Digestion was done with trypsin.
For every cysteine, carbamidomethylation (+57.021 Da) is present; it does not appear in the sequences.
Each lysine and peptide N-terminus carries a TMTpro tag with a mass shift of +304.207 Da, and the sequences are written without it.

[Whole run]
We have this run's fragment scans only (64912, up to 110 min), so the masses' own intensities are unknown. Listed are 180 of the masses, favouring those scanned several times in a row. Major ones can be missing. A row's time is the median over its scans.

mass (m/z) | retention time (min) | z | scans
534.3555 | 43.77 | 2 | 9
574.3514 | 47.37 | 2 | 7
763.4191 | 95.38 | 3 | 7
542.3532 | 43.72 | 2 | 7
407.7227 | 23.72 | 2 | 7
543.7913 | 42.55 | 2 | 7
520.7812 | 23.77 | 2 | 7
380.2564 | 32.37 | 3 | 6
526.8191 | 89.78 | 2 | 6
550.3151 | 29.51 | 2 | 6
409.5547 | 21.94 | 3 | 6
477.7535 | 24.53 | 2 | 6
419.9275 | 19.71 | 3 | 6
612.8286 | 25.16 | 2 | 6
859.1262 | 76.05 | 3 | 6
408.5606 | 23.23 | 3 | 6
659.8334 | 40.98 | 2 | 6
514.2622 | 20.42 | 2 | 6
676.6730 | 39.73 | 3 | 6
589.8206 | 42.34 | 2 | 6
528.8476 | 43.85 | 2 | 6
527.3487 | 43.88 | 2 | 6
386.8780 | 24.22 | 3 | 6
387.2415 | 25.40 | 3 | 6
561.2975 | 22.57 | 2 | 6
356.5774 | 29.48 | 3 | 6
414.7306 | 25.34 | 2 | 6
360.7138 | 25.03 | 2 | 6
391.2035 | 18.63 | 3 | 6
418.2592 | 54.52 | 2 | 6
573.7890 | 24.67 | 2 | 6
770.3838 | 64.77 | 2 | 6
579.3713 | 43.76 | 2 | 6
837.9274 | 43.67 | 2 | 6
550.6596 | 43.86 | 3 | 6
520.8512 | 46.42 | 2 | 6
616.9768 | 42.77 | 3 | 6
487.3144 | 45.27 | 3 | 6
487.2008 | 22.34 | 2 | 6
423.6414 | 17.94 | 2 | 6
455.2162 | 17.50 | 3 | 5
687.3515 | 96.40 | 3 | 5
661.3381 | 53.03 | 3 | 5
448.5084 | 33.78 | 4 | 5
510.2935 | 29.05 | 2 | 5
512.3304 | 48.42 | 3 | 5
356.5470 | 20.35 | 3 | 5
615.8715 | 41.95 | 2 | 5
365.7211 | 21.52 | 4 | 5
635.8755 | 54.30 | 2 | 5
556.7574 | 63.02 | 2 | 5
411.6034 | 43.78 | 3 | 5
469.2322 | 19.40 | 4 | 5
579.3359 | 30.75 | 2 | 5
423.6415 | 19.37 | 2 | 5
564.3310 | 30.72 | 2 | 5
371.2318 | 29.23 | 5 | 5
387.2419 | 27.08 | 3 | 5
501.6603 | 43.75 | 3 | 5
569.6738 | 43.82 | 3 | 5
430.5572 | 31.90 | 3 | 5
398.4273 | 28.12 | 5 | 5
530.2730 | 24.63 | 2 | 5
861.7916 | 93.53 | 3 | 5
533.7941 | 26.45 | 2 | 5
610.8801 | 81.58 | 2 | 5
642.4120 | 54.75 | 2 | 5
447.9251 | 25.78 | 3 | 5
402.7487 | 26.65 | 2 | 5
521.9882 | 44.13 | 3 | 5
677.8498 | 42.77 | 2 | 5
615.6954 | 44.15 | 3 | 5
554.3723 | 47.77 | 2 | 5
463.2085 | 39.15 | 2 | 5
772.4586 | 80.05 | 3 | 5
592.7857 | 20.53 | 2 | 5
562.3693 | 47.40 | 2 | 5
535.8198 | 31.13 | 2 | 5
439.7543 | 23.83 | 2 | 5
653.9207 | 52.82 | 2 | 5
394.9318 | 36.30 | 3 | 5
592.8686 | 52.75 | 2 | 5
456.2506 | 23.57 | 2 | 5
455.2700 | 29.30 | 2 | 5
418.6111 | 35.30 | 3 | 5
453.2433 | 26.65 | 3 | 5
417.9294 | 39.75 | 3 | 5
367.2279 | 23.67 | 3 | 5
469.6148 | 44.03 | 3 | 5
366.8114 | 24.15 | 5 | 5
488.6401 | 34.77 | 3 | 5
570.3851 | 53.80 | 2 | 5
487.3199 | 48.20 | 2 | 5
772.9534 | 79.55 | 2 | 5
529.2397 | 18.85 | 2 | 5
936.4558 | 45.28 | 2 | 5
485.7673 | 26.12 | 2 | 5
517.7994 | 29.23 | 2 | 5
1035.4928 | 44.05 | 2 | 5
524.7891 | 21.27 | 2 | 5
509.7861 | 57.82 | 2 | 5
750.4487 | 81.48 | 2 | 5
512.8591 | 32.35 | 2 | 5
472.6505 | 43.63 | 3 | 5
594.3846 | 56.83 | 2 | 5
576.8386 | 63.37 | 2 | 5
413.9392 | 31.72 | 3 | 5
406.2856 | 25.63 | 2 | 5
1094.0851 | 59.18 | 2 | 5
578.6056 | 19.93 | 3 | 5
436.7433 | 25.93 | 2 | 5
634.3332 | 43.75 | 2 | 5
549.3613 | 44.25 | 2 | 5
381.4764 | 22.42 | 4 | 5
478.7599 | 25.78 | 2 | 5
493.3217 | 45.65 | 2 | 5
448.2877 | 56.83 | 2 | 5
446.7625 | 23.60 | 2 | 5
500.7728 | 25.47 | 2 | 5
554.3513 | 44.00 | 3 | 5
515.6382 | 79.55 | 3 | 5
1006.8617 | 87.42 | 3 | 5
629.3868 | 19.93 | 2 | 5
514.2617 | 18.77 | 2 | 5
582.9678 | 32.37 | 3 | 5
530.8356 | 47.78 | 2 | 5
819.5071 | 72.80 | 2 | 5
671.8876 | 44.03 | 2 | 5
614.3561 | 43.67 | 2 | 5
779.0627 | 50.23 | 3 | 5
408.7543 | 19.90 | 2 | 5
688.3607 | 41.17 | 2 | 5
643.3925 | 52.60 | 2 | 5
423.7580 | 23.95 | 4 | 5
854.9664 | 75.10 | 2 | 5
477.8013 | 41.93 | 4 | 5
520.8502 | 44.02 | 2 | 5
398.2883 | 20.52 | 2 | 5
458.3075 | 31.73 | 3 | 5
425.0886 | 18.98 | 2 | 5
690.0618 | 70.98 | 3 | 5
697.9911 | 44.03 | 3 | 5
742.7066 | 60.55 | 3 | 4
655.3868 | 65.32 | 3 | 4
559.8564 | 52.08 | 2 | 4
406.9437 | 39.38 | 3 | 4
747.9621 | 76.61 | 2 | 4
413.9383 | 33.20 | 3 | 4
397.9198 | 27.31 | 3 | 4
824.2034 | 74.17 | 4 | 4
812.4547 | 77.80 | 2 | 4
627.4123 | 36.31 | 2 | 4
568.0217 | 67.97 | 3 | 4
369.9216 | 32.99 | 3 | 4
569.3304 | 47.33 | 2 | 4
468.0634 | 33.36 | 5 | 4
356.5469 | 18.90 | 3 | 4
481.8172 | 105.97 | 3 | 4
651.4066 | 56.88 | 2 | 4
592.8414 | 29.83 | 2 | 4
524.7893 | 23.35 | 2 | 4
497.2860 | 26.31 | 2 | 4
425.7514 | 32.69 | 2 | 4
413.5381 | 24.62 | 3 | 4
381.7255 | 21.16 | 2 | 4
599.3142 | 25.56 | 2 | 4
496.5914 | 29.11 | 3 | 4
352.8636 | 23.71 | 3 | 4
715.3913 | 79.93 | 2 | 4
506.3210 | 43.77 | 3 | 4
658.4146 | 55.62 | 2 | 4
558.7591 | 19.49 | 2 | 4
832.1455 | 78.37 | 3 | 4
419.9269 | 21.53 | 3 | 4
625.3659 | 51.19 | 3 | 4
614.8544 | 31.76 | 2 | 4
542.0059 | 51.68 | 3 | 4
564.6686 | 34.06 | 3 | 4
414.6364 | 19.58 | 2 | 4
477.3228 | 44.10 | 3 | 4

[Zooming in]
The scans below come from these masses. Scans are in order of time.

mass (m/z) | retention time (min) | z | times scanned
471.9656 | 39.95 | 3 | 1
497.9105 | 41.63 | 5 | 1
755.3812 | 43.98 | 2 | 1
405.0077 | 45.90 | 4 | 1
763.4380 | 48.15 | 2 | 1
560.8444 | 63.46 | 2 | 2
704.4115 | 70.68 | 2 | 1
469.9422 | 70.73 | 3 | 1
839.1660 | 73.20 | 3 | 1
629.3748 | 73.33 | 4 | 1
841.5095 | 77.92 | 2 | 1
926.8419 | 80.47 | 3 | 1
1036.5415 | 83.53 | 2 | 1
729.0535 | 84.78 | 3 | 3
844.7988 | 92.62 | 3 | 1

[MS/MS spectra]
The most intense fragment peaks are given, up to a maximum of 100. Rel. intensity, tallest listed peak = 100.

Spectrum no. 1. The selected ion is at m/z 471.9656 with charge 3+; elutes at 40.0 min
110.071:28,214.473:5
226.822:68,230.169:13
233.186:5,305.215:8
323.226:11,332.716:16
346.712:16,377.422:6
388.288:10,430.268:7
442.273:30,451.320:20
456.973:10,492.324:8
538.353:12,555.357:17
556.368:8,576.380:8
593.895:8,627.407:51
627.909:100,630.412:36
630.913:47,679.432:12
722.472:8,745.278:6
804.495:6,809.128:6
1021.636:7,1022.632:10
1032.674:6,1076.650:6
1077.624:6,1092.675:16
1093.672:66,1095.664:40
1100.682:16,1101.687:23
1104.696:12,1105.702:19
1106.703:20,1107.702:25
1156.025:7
ID: HIHALSK
Conf.: 0.95
Ion assignments: 451.320 is y1; 538.353 is y2; 722.472 is y4; 430.268 is y5++; 442.273 is b1; 555.357 is b2; 346.712 is b3++; 110.071 is imm H; 305.215 is intact tag

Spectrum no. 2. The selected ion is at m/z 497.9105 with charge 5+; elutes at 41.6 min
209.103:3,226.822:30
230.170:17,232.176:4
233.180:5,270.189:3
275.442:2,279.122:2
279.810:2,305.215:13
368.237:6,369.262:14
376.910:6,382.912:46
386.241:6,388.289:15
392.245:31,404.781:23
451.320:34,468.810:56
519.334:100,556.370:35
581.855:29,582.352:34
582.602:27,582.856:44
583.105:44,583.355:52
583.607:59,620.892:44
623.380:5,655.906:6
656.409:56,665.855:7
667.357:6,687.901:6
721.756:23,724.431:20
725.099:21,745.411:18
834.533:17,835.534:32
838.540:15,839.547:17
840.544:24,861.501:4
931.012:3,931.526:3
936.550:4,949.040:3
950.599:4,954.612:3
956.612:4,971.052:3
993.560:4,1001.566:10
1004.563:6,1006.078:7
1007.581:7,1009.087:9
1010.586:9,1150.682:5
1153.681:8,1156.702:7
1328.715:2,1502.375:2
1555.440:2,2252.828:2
ID: KAQTHAEDLKK
Conf.: 0.99
Ion assignments: 451.320 is y1; 556.370 is y4++; 620.892 is y5++; 656.409 is y6++; 369.262 is b1++; 404.781 is b2++; 468.810 is b3++; 519.334 is b4++; 392.245 is b5+++; 623.380 is b6++; 687.901 is b7++; 745.411 is b8++; 1156.702 is b5-H2O; 305.215 is intact tag

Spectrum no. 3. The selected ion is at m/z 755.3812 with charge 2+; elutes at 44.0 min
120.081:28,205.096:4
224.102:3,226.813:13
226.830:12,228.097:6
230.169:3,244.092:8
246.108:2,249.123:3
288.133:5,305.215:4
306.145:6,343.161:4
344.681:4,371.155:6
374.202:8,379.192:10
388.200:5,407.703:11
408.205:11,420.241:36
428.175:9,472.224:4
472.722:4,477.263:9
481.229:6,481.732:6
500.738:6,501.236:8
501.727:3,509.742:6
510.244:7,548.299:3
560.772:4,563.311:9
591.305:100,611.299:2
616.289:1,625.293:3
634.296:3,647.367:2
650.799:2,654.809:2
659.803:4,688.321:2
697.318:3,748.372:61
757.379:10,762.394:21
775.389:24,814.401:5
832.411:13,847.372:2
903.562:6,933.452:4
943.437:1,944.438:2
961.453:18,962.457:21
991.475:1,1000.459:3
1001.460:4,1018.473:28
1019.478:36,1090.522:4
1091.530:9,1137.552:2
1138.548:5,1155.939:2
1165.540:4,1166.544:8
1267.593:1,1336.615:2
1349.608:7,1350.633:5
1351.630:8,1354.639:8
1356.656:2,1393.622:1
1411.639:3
ID: DAGVDPQGSGFR
Conf.: 0.80
Competing matches: something unlisted - 0.20
Ion assignments: 748.372 is y7; 962.457 is y9; 481.732 is y9++; 1019.478 is y10; 510.244 is y10++; 1090.522 is y11; 420.241 is b1; 548.299 is b3; 647.367 is b4; 762.394 is b5; 634.296 is y6-NH3; 501.236 is y10-H2O++; 501.727 is y10-NH3++; 343.161 is internal-AGVD; 120.081 is imm F; 305.215 is intact tag

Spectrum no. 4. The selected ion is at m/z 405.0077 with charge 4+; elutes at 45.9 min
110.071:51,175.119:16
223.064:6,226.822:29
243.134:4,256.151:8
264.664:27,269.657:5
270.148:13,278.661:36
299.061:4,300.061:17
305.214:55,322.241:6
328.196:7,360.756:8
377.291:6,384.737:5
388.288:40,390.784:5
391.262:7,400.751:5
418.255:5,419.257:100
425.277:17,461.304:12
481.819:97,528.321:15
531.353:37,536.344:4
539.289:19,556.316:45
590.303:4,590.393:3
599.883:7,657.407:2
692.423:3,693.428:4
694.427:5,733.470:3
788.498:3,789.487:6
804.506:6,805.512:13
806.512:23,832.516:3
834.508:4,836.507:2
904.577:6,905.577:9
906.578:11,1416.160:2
ID: NHVLELKR
Conf.: 0.99
Ion assignments: 175.119 is y1; 360.756 is y3++; 425.277 is y4++; 481.819 is y5++; 531.353 is y6++; 599.883 is y7++; 419.257 is b1; 556.316 is b2; 278.661 is b2++; 328.196 is b3++; 384.737 is b4++; 590.393 is y2-NH3; 832.516 is y4-NH3; 539.289 is b2-NH3; 269.657 is b2-H2O++; 270.148 is b2-NH3++; 391.262 is a1; 528.321 is a2; 400.751 is parent-NH3++++; 243.134 is internal-LE; 110.071 is imm H; 305.214 is intact tag

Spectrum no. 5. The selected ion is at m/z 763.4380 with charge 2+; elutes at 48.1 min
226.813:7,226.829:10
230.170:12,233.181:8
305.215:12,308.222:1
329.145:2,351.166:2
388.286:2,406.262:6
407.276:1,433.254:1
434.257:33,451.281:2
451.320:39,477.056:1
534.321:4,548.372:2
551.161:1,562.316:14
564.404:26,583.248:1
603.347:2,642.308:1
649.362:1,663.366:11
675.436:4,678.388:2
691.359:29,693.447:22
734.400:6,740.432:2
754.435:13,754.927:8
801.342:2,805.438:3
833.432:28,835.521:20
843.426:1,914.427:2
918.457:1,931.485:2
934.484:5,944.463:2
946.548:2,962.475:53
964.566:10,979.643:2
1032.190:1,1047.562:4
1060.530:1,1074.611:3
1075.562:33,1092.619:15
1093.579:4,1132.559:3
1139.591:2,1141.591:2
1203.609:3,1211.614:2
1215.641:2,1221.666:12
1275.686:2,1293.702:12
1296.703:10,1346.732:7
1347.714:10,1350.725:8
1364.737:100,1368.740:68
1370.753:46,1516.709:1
ID: EQEAAELK
Conf.: 0.99
Ion assignments: 451.320 is y1; 564.404 is y2; 693.447 is y3; 835.521 is y5; 964.566 is y6; 1092.619 is y7; 434.257 is b1; 562.316 is b2; 691.359 is b3; 833.432 is b5; 962.475 is b6; 1075.562 is b7; 675.436 is y3-H2O; 946.548 is y6-H2O; 1074.611 is y7-H2O; 944.463 is b6-H2O; 406.262 is a1; 534.321 is a2; 663.366 is a3; 805.438 is a5; 934.484 is a6; 1047.562 is a7; 754.435 is parent-H2O++; 754.927 is parent-NH3++; 329.145 is internal-QEA; 305.215 is intact tag

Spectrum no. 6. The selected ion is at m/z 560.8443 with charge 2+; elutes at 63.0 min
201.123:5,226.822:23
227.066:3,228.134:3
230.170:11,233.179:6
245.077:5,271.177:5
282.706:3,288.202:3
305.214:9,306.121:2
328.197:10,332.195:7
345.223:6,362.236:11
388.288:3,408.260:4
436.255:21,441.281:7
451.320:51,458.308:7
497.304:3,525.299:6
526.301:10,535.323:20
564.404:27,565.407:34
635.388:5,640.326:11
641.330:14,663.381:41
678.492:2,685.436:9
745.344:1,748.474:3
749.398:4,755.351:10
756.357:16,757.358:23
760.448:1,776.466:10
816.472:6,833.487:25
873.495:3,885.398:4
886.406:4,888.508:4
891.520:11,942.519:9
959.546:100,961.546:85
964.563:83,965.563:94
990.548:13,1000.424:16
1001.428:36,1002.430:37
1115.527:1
ID: MVQIGIR
Conf.: 0.98
Ion assignments: 288.202 is y2; 345.223 is y3; 458.308 is y4; 685.436 is y6; 436.255 is b1; 535.323 is b2; 663.381 is b3; 776.466 is b4; 833.487 is b5; 271.177 is y2-NH3; 328.197 is y3-NH3; 441.281 is y4-NH3; 408.260 is a1; 635.388 is a3; 748.474 is a4; 305.214 is intact tag

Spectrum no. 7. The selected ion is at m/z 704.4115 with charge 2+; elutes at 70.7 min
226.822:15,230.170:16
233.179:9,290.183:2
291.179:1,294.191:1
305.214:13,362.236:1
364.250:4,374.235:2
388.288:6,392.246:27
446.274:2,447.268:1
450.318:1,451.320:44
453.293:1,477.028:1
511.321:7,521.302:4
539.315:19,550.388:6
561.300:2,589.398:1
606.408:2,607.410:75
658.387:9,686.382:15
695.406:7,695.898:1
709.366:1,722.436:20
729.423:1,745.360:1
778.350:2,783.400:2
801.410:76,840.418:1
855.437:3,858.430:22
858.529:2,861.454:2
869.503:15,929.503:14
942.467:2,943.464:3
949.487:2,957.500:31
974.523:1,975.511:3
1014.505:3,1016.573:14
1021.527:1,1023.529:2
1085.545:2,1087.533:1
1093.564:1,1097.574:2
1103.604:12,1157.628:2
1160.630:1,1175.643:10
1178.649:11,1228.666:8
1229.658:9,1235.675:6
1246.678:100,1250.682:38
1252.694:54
ID: SFFDGVK
Conf.: 0.99
Ion assignments: 451.320 is y1; 550.388 is y2; 607.410 is y3; 722.436 is y4; 869.503 is y5; 1016.573 is y6; 392.246 is b1; 539.315 is b2; 686.382 is b3; 801.410 is b4; 858.430 is b5; 957.500 is b6; 589.398 is y3-H2O; 521.302 is b2-H2O; 783.400 is b4-H2O; 840.418 is b5-H2O; 364.250 is a1; 511.321 is a2; 658.387 is a3; 929.503 is a6; 695.406 is parent-H2O++; 695.898 is parent-NH3++; 305.214 is intact tag

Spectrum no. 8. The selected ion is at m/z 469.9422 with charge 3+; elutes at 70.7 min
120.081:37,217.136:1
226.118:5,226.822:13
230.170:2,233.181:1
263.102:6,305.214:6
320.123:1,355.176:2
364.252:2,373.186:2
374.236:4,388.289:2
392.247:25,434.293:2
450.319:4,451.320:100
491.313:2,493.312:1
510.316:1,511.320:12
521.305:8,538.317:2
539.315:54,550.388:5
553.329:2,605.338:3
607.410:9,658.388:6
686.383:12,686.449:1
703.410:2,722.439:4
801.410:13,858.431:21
The same neutral mass as scan 7, at another charge and at about the same time. The peaks in common include that scan's b2, b3, b4, b5, y1, y2, y3 and y4.
ID: SFFDGVK
Conf.: 0.99
Ion assignments: 451.320 is y1; 550.388 is y2; 607.410 is y3; 722.439 is y4; 392.247 is b1; 539.315 is b2; 686.383 is b3; 801.410 is b4; 858.431 is b5; 434.293 is y1-NH3; 521.305 is b2-H2O; 364.252 is a1; 511.320 is a2; 658.388 is a3; 263.102 is internal-FD; 320.123 is internal-FDG; 120.081 is imm F; 305.214 is intact tag

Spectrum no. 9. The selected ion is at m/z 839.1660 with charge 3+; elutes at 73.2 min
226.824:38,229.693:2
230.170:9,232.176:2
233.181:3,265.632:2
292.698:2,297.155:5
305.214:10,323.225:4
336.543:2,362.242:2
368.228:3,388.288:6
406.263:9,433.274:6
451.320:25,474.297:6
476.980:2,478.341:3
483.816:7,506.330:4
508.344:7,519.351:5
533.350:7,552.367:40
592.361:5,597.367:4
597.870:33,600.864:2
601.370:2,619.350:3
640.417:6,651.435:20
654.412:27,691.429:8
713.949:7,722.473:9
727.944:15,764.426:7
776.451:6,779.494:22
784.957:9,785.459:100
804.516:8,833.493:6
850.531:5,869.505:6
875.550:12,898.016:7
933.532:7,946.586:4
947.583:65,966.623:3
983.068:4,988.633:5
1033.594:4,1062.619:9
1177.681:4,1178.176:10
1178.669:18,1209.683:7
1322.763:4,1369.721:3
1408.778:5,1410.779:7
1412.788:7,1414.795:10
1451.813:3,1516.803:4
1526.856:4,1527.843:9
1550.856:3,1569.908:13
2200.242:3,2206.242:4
ID: TVSVLALPNDEMKGK with an M+1 precursor
Conf.: 0.90
Ion assignments: 451.320 is y1; 508.344 is y2; 600.864 is y5++; 1526.856 is y8; 406.263 is b1; 592.361 is b3; 691.429 is b4; 804.516 is b5; 875.550 is b6; 988.633 is b7; 1412.788 is y7-NH3; 305.214 is intact tag; 601.370 is y5++ iso1

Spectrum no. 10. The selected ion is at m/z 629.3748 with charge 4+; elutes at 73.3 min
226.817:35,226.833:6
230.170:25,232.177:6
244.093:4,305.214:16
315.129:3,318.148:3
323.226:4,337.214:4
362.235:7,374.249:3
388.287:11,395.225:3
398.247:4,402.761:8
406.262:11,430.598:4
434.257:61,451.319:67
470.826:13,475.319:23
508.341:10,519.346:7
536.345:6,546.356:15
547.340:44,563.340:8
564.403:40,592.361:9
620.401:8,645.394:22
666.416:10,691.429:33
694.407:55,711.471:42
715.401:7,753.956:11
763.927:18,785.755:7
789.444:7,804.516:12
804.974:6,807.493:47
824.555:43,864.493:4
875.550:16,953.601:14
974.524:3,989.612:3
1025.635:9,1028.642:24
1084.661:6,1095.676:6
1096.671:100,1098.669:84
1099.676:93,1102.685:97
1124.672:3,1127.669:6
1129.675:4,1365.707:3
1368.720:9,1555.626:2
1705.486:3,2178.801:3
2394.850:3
ID: TVSVLALPNDEMKGK
Conf.: 0.99
Ion assignments: 451.319 is y1; 508.341 is y2; 470.826 is y3++; 536.345 is y4++; 715.401 is y7++; 763.927 is y8++; 406.262 is b1; 592.361 is b3; 691.429 is b4; 804.516 is b5; 875.550 is b6; 305.214 is intact tag

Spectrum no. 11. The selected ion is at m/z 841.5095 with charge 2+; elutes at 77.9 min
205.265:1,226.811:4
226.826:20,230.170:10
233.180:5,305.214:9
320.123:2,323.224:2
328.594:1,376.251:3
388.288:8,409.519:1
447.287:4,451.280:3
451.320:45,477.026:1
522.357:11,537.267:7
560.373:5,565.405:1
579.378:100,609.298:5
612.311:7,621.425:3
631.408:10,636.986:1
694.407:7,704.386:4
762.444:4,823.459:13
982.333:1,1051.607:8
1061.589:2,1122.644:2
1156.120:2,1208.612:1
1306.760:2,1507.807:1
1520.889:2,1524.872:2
ID: AALAPFADVAK
Conf.: 0.99
Ion assignments: 451.320 is y1; 522.357 is y2; 621.425 is y3; 1051.607 is y7; 1122.644 is y8; 1306.760 is y10; 376.251 is b1; 447.287 is b2; 560.373 is b3; 631.408 is b4; 1061.589 is b8; 305.214 is intact tag

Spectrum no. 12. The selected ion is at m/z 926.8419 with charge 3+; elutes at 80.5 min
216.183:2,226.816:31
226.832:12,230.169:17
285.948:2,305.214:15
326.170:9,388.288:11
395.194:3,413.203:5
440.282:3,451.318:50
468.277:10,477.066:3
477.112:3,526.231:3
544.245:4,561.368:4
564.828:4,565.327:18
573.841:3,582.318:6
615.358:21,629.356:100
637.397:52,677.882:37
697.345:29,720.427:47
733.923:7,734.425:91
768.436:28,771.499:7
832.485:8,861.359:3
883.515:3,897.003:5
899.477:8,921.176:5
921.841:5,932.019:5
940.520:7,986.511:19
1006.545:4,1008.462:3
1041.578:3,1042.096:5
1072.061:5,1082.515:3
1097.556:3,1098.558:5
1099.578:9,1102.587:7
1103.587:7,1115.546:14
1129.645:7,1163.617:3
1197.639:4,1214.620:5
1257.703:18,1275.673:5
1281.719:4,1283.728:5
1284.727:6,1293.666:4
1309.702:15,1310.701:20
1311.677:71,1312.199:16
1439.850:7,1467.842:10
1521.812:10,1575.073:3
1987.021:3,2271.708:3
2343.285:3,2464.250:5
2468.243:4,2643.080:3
ID: YNDKQPIPVESMMWK
Conf.: 0.99
Ion assignments: 451.318 is y1; 637.397 is y2; 768.436 is y3; 899.477 is y4; 986.511 is y5; 1115.546 is y6; 1214.620 is y7; 1311.677 is y8; 1521.812 is y10; 1041.578 is y12++; 468.277 is b1; 582.318 is b2; 697.345 is b3; 1129.645 is b4; 565.327 is b4++; 1257.703 is b5; 629.356 is b5++; 677.882 is b6++; 1467.842 is b7; 734.425 is b7++; 832.485 is b9++; 897.003 is b10++; 940.520 is b11++; 1293.666 is y8-H2O; 440.282 is a1; 1439.850 is a7; 326.170 is internal-PVE; 413.203 is internal-PVES; 544.245 is internal-PVESM; 561.368 is internal-KQ; 771.499 is internal-KQPI; 305.214 is intact tag

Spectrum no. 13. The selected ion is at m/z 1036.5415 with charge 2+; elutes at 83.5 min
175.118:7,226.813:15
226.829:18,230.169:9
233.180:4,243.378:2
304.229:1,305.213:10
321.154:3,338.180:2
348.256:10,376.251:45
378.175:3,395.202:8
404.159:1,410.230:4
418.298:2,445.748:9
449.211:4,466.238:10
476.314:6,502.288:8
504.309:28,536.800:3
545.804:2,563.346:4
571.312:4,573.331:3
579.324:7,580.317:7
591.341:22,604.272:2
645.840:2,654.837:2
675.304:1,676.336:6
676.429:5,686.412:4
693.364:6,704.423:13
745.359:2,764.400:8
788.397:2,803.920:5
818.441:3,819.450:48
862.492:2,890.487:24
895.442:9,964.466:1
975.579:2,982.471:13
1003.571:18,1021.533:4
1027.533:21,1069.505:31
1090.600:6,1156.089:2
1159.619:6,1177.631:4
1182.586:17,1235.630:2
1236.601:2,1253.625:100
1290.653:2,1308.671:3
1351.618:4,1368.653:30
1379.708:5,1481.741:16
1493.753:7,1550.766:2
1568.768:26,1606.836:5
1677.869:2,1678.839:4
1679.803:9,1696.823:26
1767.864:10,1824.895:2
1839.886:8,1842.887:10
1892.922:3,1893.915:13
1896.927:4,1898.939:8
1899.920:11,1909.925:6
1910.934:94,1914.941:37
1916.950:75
ID: AQSLDALSSMANIAGYR
Conf.: 0.99
Ion assignments: 175.118 is y1; 338.180 is y2; 395.202 is y3; 466.238 is y4; 579.324 is y5; 693.364 is y6; 764.400 is y7; 895.442 is y8; 982.471 is y9; 1069.505 is y10; 1182.586 is y11; 1253.625 is y12; 1368.653 is y13; 1481.741 is y14; 1568.768 is y15; 1696.823 is y16; 376.251 is b1; 504.309 is b2; 591.341 is b3; 704.423 is b4; 819.450 is b5; 890.487 is b6; 1003.571 is b7; 1090.600 is b8; 1177.631 is b9; 1308.671 is b10; 1379.708 is b11; 1493.753 is b12; 1606.836 is b13; 1677.869 is b14; 321.154 is y2-NH3; 378.175 is y3-NH3; 449.211 is y4-NH3; 676.336 is y6-NH3; 964.466 is y9-H2O; 1236.601 is y12-NH3; 1351.618 is y13-NH3; 1550.766 is y15-H2O; 1679.803 is y16-NH3; 573.331 is b3-H2O; 686.412 is b4-H2O; 1159.619 is b9-H2O; 1290.653 is b10-H2O; 348.256 is a1; 476.314 is a2; 563.346 is a3; 676.429 is a4; 862.492 is a6; 975.579 is a7; 1027.533 is parent-H2O++; 404.159 is internal-SMAN; 305.213 is intact tag

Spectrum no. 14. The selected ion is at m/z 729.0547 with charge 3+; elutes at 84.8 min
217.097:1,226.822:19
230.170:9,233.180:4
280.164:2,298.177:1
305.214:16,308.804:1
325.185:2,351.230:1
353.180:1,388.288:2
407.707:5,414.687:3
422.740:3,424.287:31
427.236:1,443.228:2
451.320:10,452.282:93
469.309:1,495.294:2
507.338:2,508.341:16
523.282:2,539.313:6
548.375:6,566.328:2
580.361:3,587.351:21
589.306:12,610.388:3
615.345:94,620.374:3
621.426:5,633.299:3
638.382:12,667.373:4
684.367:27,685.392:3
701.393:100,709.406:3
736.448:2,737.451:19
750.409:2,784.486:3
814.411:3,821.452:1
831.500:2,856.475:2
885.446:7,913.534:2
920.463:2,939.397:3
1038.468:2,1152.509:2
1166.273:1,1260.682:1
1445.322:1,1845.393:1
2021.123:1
ID: FSQM(ox)APISFFEEK
Conf.: 0.99
Ion assignments: 451.320 is y1; 580.361 is y2; 709.406 is y3; 856.475 is y4; 452.282 is b1; 539.313 is b2; 667.373 is b3; 814.411 is b4; 885.446 is b5; 750.409 is b4-CH4SO; 821.452 is b5-CH4SO; 424.287 is a1; 280.164 is internal-PIS-H2O; 298.177 is internal-PIS; 305.214 is intact tag

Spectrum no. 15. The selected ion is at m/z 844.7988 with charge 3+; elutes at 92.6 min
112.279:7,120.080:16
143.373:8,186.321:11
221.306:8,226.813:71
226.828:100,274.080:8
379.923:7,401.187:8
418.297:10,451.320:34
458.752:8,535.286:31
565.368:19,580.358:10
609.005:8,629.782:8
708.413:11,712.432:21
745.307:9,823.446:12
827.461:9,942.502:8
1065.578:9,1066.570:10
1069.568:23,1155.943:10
ID: LFFDNQLATLLEDQEK
Conf.: 0.99
Ion assignments: 451.320 is y1; 580.358 is y2; 708.413 is y3; 823.446 is y4; 1065.578 is y6; 418.297 is b1; 565.368 is b2; 712.432 is b3; 827.461 is b4; 1069.568 is b6; 120.080 is imm F

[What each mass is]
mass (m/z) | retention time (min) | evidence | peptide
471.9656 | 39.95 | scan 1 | HIHALSK
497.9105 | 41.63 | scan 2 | KAQTHAEDLKK
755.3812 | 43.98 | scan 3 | DAGVDPQGSGFR (uncertain)
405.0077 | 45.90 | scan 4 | NHVLELKR
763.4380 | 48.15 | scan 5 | EQEAAELK
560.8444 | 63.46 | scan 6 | MVQIGIR
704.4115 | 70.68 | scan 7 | SFFDGVK
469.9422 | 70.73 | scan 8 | SFFDGVK
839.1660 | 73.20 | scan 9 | TVSVLALPNDEMKGK with an M+1 precursor
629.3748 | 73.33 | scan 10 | TVSVLALPNDEMKGK
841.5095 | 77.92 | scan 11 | AALAPFADVAK
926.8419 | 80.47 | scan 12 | YNDKQPIPVESMMWK
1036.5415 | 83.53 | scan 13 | AQSLDALSSMANIAGYR
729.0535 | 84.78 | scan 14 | FSQM(ox)APISFFEEK
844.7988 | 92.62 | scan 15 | LFFDNQLATLLEDQEK